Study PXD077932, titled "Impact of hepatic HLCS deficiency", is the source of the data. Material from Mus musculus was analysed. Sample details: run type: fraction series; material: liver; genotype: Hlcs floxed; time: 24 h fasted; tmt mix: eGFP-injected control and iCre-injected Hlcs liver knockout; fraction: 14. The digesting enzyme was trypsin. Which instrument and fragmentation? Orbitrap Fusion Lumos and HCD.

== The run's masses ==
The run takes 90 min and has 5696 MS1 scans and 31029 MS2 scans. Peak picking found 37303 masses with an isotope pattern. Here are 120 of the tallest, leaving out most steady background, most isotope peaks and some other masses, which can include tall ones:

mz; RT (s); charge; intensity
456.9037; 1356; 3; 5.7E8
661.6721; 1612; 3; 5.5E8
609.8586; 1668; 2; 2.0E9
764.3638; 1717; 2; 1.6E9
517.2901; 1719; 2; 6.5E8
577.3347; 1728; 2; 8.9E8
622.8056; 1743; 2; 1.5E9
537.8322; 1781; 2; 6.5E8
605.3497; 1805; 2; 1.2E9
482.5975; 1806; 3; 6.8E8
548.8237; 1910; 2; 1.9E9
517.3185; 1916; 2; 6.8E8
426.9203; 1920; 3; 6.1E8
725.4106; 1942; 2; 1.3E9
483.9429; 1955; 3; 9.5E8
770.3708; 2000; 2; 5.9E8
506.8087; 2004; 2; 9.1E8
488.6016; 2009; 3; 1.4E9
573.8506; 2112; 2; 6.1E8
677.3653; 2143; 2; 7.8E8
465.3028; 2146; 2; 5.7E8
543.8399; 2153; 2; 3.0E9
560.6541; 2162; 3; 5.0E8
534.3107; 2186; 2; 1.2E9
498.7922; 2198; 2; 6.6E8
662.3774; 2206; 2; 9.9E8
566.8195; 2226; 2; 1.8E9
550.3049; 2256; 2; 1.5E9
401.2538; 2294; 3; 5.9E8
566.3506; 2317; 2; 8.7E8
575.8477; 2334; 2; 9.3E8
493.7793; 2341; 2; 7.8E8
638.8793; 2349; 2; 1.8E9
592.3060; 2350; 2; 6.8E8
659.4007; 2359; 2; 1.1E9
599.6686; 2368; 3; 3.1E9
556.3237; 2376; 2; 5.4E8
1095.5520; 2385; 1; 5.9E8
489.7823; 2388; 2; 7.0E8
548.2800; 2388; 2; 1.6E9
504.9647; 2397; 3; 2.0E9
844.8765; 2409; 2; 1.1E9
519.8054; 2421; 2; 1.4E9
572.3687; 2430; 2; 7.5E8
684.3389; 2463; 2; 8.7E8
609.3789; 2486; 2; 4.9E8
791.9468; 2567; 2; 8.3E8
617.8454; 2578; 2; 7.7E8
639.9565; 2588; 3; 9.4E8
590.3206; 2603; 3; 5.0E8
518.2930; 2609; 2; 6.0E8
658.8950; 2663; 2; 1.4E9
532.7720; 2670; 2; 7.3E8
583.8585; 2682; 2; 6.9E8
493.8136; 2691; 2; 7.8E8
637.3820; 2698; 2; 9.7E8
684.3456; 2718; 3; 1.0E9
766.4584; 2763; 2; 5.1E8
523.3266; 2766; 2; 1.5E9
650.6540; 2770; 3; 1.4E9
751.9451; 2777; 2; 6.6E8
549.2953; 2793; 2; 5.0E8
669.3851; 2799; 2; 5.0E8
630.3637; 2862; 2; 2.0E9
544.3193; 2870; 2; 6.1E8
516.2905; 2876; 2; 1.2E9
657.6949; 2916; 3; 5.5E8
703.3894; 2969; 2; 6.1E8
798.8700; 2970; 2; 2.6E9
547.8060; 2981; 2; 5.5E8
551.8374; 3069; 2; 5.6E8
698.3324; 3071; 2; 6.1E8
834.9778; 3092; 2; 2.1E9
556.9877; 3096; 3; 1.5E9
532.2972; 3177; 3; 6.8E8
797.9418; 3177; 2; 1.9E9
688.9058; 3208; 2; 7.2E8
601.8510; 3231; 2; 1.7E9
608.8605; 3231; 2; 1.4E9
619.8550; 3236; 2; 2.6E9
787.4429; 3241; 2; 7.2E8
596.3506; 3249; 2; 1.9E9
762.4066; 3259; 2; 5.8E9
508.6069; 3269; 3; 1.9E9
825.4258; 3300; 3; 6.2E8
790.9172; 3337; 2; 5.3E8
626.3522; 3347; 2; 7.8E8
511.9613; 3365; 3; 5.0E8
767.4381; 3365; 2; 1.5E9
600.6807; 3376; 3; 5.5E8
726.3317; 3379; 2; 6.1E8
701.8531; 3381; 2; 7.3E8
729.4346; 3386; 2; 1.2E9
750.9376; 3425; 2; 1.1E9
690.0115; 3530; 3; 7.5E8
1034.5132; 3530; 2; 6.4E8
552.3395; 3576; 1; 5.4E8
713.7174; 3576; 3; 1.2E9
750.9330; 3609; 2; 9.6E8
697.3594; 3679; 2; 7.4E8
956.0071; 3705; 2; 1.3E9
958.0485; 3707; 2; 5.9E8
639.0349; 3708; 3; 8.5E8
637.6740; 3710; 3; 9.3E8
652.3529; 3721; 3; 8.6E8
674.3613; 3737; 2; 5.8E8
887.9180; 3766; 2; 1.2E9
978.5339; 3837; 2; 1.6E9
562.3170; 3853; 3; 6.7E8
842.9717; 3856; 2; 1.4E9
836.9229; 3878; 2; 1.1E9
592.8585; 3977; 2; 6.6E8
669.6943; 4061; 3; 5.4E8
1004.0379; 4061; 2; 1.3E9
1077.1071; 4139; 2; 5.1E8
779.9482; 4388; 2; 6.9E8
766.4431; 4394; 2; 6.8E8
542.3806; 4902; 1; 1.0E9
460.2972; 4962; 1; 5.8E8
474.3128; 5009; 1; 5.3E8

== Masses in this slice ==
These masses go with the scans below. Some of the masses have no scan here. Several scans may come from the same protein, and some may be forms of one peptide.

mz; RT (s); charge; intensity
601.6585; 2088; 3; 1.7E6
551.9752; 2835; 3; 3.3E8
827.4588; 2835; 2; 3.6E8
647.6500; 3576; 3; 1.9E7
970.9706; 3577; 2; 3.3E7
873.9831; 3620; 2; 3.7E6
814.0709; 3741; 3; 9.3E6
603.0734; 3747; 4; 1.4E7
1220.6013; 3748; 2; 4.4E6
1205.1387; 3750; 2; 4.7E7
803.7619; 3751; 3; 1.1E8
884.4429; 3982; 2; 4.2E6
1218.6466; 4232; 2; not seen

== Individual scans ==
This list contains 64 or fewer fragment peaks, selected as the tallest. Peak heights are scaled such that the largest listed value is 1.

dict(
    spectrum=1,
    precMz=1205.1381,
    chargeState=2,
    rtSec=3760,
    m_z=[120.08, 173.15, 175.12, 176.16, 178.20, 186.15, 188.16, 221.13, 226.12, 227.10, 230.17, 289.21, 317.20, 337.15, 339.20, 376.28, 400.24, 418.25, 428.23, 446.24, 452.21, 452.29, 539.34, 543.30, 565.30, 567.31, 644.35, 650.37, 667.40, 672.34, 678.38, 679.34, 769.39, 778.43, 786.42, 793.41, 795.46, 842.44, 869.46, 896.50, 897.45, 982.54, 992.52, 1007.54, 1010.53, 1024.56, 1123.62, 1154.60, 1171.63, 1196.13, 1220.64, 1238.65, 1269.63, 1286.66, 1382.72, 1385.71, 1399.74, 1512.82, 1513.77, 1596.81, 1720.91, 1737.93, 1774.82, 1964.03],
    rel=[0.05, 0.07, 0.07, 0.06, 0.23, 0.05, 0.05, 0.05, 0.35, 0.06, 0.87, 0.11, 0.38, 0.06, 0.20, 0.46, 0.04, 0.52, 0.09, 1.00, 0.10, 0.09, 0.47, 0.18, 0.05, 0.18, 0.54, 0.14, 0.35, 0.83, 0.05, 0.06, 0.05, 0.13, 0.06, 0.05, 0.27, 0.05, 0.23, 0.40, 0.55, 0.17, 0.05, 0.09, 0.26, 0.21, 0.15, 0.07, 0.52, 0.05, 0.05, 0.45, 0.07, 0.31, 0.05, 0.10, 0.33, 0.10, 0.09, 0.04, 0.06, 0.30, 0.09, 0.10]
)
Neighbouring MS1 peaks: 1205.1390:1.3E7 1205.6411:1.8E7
Assigned peaks: [(376.28, "y1 +K(tmt)"), (539.34, "y2 +Y"), (667.40, "y3 +Q"), (795.46, "y4 +Q"), (896.50, "y5 +T"), (1024.56, "y6 +Q"), (1171.63, "y7 +F"), (1286.66, "y8 +D"), (1399.74, "y9 +L"), (1512.82, "y10 +I"), (1737.93, "y12 +PQ"), (1964.03, "y14 +PE"), (317.20, "b1 +(tmt)-S"), (446.24, "b2 +E"), (543.30, "b3 +P"), (672.34, "b4 +E"), (769.39, "b5 +P"), (897.45, "b6 +Q"), (1010.53, "b7 +I"), (1123.62, "b8 +L"), (1238.65, "b9 +D"), (1385.71, "b10 +F"), (1513.77, "b11 +Q"), (650.37, "y3-NH3"), (778.43, "y4-NH3"), (1007.54, "y6-NH3"), (1154.60, "y7-NH3"), (1269.63, "y8-NH3"), (1382.72, "y9-NH3"), (1720.91, "y12-NH3"), (428.23, "b2-H2O"), (992.52, "b7-H2O"), (1220.64, "b9-H2O"), (1596.81, "b12-H2O"), (289.21, "a1"), (418.25, "a2"), (644.35, "a4"), (869.46, "a6"), (982.54, "a7"), (1196.13, "precursor-H2O++"), (226.12, "int(PQ)"), (227.10, "int(EP)"), (339.20, "int(PQI)"), (452.21, "int(PEPQ)"), (452.29, "int(PQIL)"), (565.30, "int(PEPQI)"), (567.31, "int(PQILD)"), (678.38, "int(PEPQIL)"), (120.08, "immonium F"), (230.17, "tag ion")]
Candidate sequences:
1) (tmt)-SEPEPQILDFQTQQYK(tmt) (99%)
From: Peroxisomal acyl-coenzyme A oxidase 1 (Acox1, Q9R0H0)

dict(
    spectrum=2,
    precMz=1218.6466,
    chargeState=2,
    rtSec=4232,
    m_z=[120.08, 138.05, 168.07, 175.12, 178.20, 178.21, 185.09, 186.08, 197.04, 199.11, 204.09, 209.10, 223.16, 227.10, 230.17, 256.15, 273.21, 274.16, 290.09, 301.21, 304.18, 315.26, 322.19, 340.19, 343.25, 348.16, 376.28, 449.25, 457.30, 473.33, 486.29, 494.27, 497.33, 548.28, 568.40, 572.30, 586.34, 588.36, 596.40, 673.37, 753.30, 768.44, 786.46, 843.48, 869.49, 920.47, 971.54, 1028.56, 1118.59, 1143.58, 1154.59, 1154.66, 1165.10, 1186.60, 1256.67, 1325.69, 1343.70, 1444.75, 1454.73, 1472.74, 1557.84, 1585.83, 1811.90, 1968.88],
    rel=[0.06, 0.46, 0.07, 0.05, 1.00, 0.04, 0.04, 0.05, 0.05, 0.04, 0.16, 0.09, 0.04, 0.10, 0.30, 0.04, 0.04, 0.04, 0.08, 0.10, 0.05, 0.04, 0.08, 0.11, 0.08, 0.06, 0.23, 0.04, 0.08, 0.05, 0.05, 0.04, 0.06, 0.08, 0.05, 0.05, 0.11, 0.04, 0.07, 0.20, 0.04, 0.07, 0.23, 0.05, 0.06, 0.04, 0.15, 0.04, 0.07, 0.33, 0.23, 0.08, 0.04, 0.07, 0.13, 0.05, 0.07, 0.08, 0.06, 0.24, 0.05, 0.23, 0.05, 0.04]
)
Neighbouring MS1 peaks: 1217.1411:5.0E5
Assigned peaks: [(343.25, "b1 +(tmt)-I"), (457.30, "b2 +N"), (586.34, "b3 +E"), (673.37, "b4 +S"), (786.46, "b5 +I"), (843.48, "b6 +G"), (971.54, "b7 +Q"), (1028.56, "b8 +G"), (1143.58, "b9 +D"), (1256.67, "b10 +L"), (1343.70, "b11 +S"), (1472.74, "b12 +E"), (1585.83, "b13 +L"), (494.27, "y5-H2O"), (768.44, "b5-H2O"), (1325.69, "b11-H2O"), (1454.73, "b12-H2O"), (315.26, "a1"), (1444.75, "a12"), (1557.84, "a13"), (322.19, "int(LHA)"), (340.19, "int(ELP)"), (548.28, "int(PELHA)"), (230.17, "tag ion")]
Candidate sequences:
1) (tmt)-INESIGQGDLSELPELHALTA (99%)
From: Peroxisomal acyl-coenzyme A oxidase 1 (Acox1, Q9R0H0)

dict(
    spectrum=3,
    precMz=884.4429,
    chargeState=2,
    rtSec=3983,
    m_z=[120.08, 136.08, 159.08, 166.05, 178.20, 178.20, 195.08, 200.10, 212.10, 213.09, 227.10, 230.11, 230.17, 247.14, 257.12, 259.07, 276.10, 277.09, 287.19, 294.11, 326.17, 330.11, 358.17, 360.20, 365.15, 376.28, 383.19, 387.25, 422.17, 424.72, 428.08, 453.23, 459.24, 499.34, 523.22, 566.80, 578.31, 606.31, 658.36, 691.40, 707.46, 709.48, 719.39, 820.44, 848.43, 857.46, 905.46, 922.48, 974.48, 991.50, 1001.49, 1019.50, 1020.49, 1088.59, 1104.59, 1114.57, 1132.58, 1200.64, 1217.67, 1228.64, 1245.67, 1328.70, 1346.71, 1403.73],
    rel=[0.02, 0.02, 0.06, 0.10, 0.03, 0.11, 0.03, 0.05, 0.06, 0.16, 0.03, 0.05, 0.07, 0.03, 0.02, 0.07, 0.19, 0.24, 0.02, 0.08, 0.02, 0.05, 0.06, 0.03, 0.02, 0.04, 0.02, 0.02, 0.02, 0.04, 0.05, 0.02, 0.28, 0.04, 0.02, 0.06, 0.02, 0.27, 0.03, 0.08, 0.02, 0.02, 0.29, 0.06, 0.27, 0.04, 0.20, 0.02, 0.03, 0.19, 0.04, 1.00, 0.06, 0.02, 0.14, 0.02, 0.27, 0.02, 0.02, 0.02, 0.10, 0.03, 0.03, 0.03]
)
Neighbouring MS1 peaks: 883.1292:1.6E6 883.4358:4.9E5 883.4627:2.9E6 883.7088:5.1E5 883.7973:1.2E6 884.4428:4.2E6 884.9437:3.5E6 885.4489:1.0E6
Assigned peaks: [(166.05, "y1 +M(ox)"), (294.11, "y2 +Q"), (365.15, "y3 +A"), (422.17, "y4 +G"), (523.22, "y5 +T"), (287.19, "b1 +(tmt)-G"), (459.24, "b3 +GD"), (606.31, "b4 +F"), (719.39, "b5 +L"), (848.43, "b6 +E"), (905.46, "b7 +G"), (1019.50, "b8 +N"), (1132.58, "b9 +I"), (1245.67, "b10 +I"), (1346.71, "b11 +T"), (1403.73, "b12 +G"), (230.11, "y2-CH4SO"), (276.10, "y2-H2O"), (277.09, "y2-NH3"), (358.17, "y4-CH4SO"), (1001.49, "b8-H2O"), (1114.57, "b9-H2O"), (1228.64, "b10-NH3"), (1328.70, "b11-H2O"), (578.31, "a4"), (691.40, "a5"), (820.44, "a6"), (991.50, "a8"), (1104.59, "a9"), (1217.67, "a10"), (159.08, "int(TG)"), (200.10, "int(AQ)"), (257.12, "int(GAQ)"), (120.08, "immonium F"), (230.17, "tag ion")]
Candidate sequences:
1) (tmt)-GGDFLEGNIITGAQM(ox) (99%)
From: Peroxisomal acyl-coenzyme A oxidase 1 (Acox1, Q9R0H0)

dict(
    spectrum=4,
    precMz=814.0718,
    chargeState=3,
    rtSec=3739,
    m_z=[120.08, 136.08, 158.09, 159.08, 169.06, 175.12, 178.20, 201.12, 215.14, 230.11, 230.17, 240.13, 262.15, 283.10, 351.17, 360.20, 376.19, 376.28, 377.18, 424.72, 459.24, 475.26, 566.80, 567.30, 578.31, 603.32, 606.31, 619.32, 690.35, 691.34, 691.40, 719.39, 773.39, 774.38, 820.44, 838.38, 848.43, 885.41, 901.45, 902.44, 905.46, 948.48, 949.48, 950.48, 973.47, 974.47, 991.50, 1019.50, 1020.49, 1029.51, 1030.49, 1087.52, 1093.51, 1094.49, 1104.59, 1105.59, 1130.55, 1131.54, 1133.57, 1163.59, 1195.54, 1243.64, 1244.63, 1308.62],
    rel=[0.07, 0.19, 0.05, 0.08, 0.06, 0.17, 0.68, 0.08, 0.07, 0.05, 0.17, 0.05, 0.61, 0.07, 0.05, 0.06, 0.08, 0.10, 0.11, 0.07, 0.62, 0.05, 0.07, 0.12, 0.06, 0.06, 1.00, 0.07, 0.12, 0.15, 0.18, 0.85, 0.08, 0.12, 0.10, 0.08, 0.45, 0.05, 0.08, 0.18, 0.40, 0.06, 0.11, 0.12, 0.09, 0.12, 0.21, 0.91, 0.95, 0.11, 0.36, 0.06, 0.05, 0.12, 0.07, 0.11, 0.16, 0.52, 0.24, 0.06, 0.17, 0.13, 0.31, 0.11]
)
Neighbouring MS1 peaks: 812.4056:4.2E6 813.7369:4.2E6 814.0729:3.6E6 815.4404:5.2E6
Relative to scan 3, this peptide measures about 672.32 Da heavier. The peaks in common include scan 3's b3, b4, b5, b6, b7 and b8. Moved by the same mass: that scan's y1 to 838.38 (y7 here), y4 to 1094.49 (y10 here), y5 to 1195.54 (y11 here).
Assigned peaks: [(175.12, "y1 +R"), (262.15, "y2 +S"), (377.18, "y3 +N(deam)"), (691.34, "y6 +SQV"), (838.38, "y7 +M(ox)"), (1094.49, "y10 +GAQ"), (1195.54, "y11 +T"), (1308.62, "y12 +I"), (459.24, "b3 +(tmt)-GGD"), (606.31, "b4 +F"), (719.39, "b5 +L"), (848.43, "b6 +E"), (905.46, "b7 +G"), (1019.50, "b8 +N"), (158.09, "y1-NH3"), (230.11, "y4-NH3++"), (774.38, "y7-CH4SO"), (902.44, "y8-CH4SO"), (973.47, "y9-CH4SO"), (1030.49, "y10-CH4SO"), (1131.54, "y11-CH4SO"), (1244.63, "y12-CH4SO"), (578.31, "a4"), (691.40, "a5"), (820.44, "a6"), (991.50, "a8"), (159.08, "int(TG)"), (215.14, "int(IT)"), (120.08, "immonium F"), (230.17, "tag ion"), (1020.49, "b8 iso1")]
Candidate sequences:
1) (tmt)-GGDFLEGNIITGAQM(ox)SQVN(deam)SR (50%)
2) (tmt)-GGDFLEGNIITGAQM(ox)SQ(deam)VNSR (10%)
3) anything else (40%)
The fragments leave the site open.
From: Peroxisomal acyl-coenzyme A oxidase 1 (Acox1, Q9R0H0), if the peptide is right

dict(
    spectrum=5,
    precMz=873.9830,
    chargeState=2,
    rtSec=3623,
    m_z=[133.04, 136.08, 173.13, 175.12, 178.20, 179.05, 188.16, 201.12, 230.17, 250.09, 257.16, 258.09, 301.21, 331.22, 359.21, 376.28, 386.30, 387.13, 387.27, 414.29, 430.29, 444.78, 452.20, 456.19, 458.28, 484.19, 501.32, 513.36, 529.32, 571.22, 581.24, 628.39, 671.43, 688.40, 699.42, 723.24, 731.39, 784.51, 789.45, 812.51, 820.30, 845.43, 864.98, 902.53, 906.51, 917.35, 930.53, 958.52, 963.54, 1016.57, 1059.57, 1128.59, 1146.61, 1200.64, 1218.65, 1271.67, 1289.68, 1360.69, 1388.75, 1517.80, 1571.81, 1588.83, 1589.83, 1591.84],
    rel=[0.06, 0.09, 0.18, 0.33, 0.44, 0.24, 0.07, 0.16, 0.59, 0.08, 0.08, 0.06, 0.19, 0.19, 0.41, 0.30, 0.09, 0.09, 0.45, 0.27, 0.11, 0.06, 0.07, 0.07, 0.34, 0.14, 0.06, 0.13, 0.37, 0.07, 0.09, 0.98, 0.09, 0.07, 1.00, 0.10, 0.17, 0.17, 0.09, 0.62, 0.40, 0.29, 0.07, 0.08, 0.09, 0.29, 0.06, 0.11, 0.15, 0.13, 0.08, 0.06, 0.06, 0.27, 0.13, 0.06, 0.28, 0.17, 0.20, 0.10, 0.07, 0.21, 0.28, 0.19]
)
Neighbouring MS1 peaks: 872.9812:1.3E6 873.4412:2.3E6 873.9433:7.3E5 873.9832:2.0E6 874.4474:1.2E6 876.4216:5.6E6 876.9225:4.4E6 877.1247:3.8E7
Assigned peaks: [(175.12, "y1 +R"), (387.27, "y3 +LV"), (688.40, "y6 +SVD"), (789.45, "y7 +T"), (902.53, "y8 +L"), (1016.57, "y9 +N"), (1218.65, "y10 +W(ox)"), (1289.68, "y11 +A"), (1388.75, "y12 +V"), (359.21, "b1 +(tmt)-E"), (458.28, "b2 +V"), (529.32, "b3 +A"), (731.39, "b4 +W(ox)"), (845.43, "b5 +N"), (958.52, "b6 +L"), (1059.57, "b7 +T"), (1146.61, "b8 +S"), (1360.69, "b10 +VD"), (257.16, "y2-NH3"), (1200.64, "y10-H2O"), (1271.67, "y11-H2O"), (1128.59, "b8-H2O"), (331.22, "a1"), (430.29, "a2"), (501.32, "a3"), (930.53, "a6"), (864.98, "precursor-H2O++"), (230.17, "tag ion")]
Candidate sequences:
1) (tmt)-EVAW(ox)NLTSVDLVR (90%)
From: Peroxisomal acyl-coenzyme A oxidase 1 (Acox1, Q9R0H0)

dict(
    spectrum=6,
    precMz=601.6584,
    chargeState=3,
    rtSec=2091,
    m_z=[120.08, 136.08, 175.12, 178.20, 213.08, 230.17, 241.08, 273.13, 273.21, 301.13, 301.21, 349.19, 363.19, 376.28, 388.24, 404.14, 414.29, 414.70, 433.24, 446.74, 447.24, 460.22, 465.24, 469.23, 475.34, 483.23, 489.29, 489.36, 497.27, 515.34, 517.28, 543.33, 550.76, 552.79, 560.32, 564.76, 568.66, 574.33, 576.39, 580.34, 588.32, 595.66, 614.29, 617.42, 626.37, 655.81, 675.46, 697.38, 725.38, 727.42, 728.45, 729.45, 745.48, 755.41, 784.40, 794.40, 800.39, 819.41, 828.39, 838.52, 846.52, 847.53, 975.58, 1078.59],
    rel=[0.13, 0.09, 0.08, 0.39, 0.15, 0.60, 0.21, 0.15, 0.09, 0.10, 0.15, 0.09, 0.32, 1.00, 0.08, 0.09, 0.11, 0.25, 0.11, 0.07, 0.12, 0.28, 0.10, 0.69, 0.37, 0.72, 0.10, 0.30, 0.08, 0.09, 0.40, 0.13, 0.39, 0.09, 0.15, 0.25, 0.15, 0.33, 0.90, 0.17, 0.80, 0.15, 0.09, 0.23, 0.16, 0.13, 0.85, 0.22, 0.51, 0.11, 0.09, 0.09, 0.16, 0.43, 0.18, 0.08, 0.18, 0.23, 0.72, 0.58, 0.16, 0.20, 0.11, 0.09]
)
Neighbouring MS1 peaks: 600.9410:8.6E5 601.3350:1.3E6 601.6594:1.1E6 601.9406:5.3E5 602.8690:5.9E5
Assigned peaks: [(376.28, "y1 +K(tmt)"), (475.34, "y2 +V"), (576.39, "y3 +T"), (675.46, "y4 +V"), (838.52, "y5 +Y"), (975.58, "y6 +H"), (1078.59, "y7 +C"), (301.21, "b1 +(tmt)-A"), (388.24, "b2 +S"), (517.28, "b3 +E"), (588.32, "b4 +A"), (725.38, "b5 +H"), (363.19, "b5++"), (828.39, "b6 +C"), (414.70, "b6++"), (483.23, "b7++ +H"), (564.76, "b8++ +Y"), (614.29, "b9++ +V"), (655.81, "b10-H2O++"), (273.21, "a1"), (489.29, "a3"), (560.32, "a4"), (697.38, "a5"), (800.39, "a6"), (213.08, "int(HC-CO)"), (241.08, "int(HC)"), (273.13, "int(HY-CO)"), (301.13, "int(HY)"), (404.14, "int(CHY)"), (136.08, "immonium Y"), (230.17, "tag ion")]
Candidate sequences:
1) (tmt)-ASEAHCHYVTVK(tmt) (99%)
From: Peroxisomal acyl-coenzyme A oxidase 1 (Acox1, Q9R0H0)

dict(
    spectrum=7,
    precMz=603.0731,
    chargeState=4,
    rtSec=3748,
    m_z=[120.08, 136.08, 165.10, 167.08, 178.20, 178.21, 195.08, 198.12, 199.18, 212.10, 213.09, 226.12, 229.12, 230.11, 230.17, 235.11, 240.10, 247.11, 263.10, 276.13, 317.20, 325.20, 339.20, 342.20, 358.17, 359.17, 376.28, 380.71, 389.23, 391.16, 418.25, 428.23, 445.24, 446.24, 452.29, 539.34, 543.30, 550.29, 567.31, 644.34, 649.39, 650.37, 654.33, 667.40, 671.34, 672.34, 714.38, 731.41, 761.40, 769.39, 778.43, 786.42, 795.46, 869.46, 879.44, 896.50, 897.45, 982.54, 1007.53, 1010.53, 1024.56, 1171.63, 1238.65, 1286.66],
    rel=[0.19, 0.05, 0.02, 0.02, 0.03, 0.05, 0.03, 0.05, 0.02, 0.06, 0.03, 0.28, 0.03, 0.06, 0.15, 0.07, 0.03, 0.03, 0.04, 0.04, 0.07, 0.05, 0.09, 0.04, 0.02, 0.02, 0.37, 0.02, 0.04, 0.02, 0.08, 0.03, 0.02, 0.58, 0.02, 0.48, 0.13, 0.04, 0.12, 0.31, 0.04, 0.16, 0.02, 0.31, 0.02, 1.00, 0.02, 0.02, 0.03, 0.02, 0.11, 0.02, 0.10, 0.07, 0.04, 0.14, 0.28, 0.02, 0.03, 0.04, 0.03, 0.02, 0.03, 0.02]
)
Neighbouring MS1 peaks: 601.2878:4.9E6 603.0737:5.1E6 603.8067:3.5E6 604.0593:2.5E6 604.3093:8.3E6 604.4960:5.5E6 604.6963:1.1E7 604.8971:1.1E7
The same neutral mass as scan 1, at another charge and at about the same time. Recurring here: that scan's y1, y2, y3, y4, y5, y6, y7 and y8.
Assigned peaks: [(376.28, "y1 +K(tmt)"), (539.34, "y2 +Y"), (667.40, "y3 +Q"), (795.46, "y4 +Q"), (896.50, "y5 +T"), (1024.56, "y6 +Q"), (1171.63, "y7 +F"), (1286.66, "y8 +D"), (317.20, "b1 +(tmt)-S"), (446.24, "b2 +E"), (543.30, "b3 +P"), (672.34, "b4 +E"), (769.39, "b5 +P"), (897.45, "b6 +Q"), (1010.53, "b7 +I"), (1238.65, "b9 +LD"), (649.39, "y3-H2O"), (650.37, "y3-NH3"), (778.43, "y4-NH3"), (1007.53, "y6-NH3"), (428.23, "b2-H2O"), (654.33, "b4-H2O"), (879.44, "b6-H2O"), (418.25, "a2"), (644.34, "a4"), (869.46, "a6"), (982.54, "a7"), (198.12, "int(PQ-CO)"), (212.10, "int(QT-H2O)"), (226.12, "int(PQ)"), (229.12, "int(LD)"), (230.11, "int(QT)"), (235.11, "int(DF-CO)"), (263.10, "int(DF)"), (276.13, "int(FQ)"), (339.20, "int(PQI)"), (342.20, "int(ILD)"), (358.17, "int(QTQ)"), (391.16, "int(DFQ)"), (452.29, "int(PQIL)"), (567.31, "int(PQILD)"), (714.38, "int(PQILDF)"), (120.08, "immonium F"), (136.08, "immonium Y"), (230.17, "tag ion")]
Candidate sequences:
1) (tmt)-SEPEPQILDFQTQQYK(tmt) (99%)
From: Peroxisomal acyl-coenzyme A oxidase 1 (Acox1, Q9R0H0)

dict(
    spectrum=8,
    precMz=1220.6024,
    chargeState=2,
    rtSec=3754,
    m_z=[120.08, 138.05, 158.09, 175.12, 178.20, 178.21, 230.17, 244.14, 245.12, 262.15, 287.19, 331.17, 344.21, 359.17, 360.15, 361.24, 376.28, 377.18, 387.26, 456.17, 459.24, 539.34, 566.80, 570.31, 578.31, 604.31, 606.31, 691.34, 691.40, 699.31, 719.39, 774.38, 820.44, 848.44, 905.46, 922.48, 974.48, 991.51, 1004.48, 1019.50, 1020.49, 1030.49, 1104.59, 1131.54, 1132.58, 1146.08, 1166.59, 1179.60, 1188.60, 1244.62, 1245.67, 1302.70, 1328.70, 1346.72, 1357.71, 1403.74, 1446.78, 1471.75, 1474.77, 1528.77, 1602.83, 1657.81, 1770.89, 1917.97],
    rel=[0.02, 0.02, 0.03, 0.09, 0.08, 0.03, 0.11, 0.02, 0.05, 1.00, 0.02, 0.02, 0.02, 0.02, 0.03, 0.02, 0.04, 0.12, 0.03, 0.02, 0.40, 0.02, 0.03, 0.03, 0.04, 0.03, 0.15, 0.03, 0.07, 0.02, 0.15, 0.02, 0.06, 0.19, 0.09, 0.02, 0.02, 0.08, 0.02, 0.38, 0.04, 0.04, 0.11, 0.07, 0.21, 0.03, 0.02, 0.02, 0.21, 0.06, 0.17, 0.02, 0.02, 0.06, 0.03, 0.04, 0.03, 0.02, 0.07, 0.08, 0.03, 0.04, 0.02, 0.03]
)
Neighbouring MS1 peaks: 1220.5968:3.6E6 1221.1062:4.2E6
Compared with scan 3, the neutral mass is about 672.32 Da heavier. Recurring here: that scan's b5, b6, b7, b8, b9, b10, b11 and b12.
Assigned peaks: [(175.12, "y1 +R"), (262.15, "y2 +S"), (377.18, "y3 +N(deam)"), (604.31, "y5 +QV"), (691.34, "y6 +S"), (287.19, "b1 +(tmt)-G"), (344.21, "b2 +G"), (459.24, "b3 +D"), (606.31, "b4 +F"), (719.39, "b5 +L"), (848.44, "b6 +E"), (905.46, "b7 +G"), (1019.50, "b8 +N"), (1132.58, "b9 +I"), (1245.67, "b10 +I"), (1346.72, "b11 +T"), (1403.74, "b12 +G"), (1474.77, "b13 +A"), (1602.83, "b14 +Q"), (158.09, "y1-NH3"), (244.14, "y2-H2O"), (245.12, "y2-NH3"), (359.17, "y3-H2O"), (360.15, "y3-NH3"), (774.38, "y7-CH4SO"), (1030.49, "y10-CH4SO"), (1131.54, "y11-CH4SO"), (1244.62, "y12-CH4SO"), (1357.71, "y13-CH4SO"), (1471.75, "y14-CH4SO"), (1528.77, "y15-CH4SO"), (1657.81, "y16-CH4SO"), (1770.89, "y17-CH4SO"), (1917.97, "y18-CH4SO"), (1328.70, "b11-H2O"), (578.31, "a4"), (691.40, "a5"), (820.44, "a6"), (991.51, "a8"), (1104.59, "a9"), (1446.78, "a13"), (1188.60, "precursor-CH4SO++"), (120.08, "immonium F"), (230.17, "tag ion")]
Candidate sequences:
1) (tmt)-GGDFLEGNIITGAQM(ox)SQVN(deam)SR (99%)
From: Peroxisomal acyl-coenzyme A oxidase 1 (Acox1, Q9R0H0)

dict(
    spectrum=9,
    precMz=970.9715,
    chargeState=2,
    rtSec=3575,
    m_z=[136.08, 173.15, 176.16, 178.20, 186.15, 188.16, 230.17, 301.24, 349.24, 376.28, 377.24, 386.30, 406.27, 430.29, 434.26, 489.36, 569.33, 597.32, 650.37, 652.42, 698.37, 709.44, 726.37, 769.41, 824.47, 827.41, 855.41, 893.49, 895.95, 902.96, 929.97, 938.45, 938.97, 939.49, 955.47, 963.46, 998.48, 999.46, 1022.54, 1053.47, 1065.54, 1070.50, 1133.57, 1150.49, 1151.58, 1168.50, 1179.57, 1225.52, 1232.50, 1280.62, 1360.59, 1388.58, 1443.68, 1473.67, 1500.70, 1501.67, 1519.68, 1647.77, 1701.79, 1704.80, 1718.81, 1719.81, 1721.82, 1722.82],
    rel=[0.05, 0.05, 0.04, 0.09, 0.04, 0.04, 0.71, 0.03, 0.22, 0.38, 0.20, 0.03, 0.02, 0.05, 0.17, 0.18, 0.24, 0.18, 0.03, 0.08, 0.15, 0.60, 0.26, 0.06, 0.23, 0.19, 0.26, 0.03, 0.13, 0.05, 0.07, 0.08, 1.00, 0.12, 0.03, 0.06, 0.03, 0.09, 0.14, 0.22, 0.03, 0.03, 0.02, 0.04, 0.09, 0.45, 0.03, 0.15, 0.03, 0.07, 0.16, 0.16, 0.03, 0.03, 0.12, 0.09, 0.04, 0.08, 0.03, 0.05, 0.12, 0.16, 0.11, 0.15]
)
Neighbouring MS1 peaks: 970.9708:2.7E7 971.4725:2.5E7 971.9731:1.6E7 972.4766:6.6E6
Assigned peaks: [(376.28, "y1 +K(tmt)"), (489.36, "y2 +L"), (652.42, "y3 +Y"), (709.44, "y4 +G"), (824.47, "y5 +N(deam)"), (939.49, "y6 +D"), (377.24, "b1 +(tmt)-F"), (434.26, "b2 +G"), (597.32, "b3 +Y"), (726.37, "b4 +E"), (855.41, "b5 +E"), (1232.50, "b8 +M(ox)DN(deam)"), (1022.54, "y7-CH4SO"), (1151.58, "y8-CH4SO"), (1280.62, "y9-CH4SO"), (1443.68, "y10-CH4SO"), (1500.70, "y11-CH4SO"), (938.45, "b6-CH4SO"), (1053.47, "b7-CH4SO"), (1168.50, "b8-CH4SO"), (1225.52, "b9-CH4SO"), (1388.58, "b10-CH4SO"), (1501.67, "b11-CH4SO"), (349.24, "a1"), (406.27, "a2"), (569.33, "a3"), (698.37, "a4"), (827.41, "a5"), (938.97, "precursor-CH4SO++"), (136.08, "immonium Y"), (230.17, "tag ion")]
Candidate sequences:
1) (tmt)-FGYEEM(ox)DN(deam)GYLK(tmt) (99%)
From: Peroxisomal acyl-coenzyme A oxidase 1 (Acox1, Q9R0H0)

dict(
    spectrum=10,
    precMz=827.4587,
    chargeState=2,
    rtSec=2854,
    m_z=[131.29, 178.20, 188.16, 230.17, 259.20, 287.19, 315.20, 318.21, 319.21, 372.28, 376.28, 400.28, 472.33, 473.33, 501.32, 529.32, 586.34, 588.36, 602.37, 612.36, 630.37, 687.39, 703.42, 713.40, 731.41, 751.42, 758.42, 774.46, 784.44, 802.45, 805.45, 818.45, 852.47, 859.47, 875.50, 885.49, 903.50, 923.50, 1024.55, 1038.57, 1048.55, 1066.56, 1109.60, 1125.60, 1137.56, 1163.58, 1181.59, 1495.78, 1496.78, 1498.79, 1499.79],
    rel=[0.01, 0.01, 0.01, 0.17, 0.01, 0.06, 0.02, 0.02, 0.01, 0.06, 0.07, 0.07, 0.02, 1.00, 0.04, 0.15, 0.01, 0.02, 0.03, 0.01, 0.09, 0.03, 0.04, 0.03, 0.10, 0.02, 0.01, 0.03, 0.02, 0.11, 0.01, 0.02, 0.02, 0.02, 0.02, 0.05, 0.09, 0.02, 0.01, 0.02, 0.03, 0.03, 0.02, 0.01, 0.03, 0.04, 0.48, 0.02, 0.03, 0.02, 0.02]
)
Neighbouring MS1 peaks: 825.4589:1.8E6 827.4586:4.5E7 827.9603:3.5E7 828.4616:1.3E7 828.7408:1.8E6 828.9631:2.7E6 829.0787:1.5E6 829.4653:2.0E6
Assigned peaks: [(376.28, "y1 +K(tmt)"), (473.33, "y2 +P"), (588.36, "y3 +D"), (751.42, "y4 +Y"), (852.47, "y5 +T"), (923.50, "y6 +A"), (1024.55, "y7 +T"), (1125.60, "y8 +T"), (287.19, "b1 +(tmt)-G"), (400.28, "b2 +L"), (529.32, "b3 +E"), (630.37, "b4 +T"), (731.41, "b5 +T"), (802.45, "b6 +A"), (903.50, "b7 +T"), (1066.56, "b8 +Y"), (1181.59, "b9 +D"), (612.36, "b4-H2O"), (713.40, "b5-H2O"), (784.44, "b6-H2O"), (885.49, "b7-H2O"), (1048.55, "b8-H2O"), (1163.58, "b9-H2O"), (259.20, "a1"), (372.28, "a2"), (501.32, "a3"), (602.37, "a4"), (703.42, "a5"), (774.46, "a6"), (875.50, "a7"), (1038.57, "a8"), (818.45, "precursor-H2O++"), (230.17, "tag ion")]
Candidate sequences:
1) (tmt)-GLETTATYDPK(tmt) (99%)
From: Peroxisomal acyl-coenzyme A oxidase 1 (Acox1, Q9R0H0)

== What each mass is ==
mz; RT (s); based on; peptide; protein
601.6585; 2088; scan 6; (tmt)-ASEAHCHYVTVK(tmt); Acox1
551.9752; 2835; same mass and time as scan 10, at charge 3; (tmt)-GLETTATYDPK(tmt); Acox1
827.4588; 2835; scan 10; (tmt)-GLETTATYDPK(tmt); Acox1
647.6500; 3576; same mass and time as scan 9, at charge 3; (tmt)-FGYEEM(ox)DN(deam)GYLK(tmt); Acox1
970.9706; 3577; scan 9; (tmt)-FGYEEM(ox)DN(deam)GYLK(tmt); Acox1
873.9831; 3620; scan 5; (tmt)-EVAW(ox)NLTSVDLVR; Acox1
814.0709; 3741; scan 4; (tmt)-GGDFLEGNIITGAQM(ox)SQVN(deam)SR (uncertain); Acox1, if the peptide is right
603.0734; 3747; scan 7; (tmt)-SEPEPQILDFQTQQYK(tmt); Acox1
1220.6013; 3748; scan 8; (tmt)-GGDFLEGNIITGAQM(ox)SQVN(deam)SR; Acox1
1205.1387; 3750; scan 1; (tmt)-SEPEPQILDFQTQQYK(tmt); Acox1
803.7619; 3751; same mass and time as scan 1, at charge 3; (tmt)-SEPEPQILDFQTQQYK(tmt); Acox1
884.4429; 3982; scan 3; (tmt)-GGDFLEGNIITGAQM(ox); Acox1
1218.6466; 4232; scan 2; (tmt)-INESIGQGDLSELPELHALTA; Acox1

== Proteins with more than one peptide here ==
- Scans 1, 2, 3, 5, 6, 7, 8, 9 and 10: 8 peptides of Peroxisomal acyl-coenzyme A oxidase 1 (Acox1, Q9R0H0). These scans cover residues 149-159, 230-241, 315-330, 355-375, 513-537 and 571-591 of its 661 residues. Scan 4 may belong here too.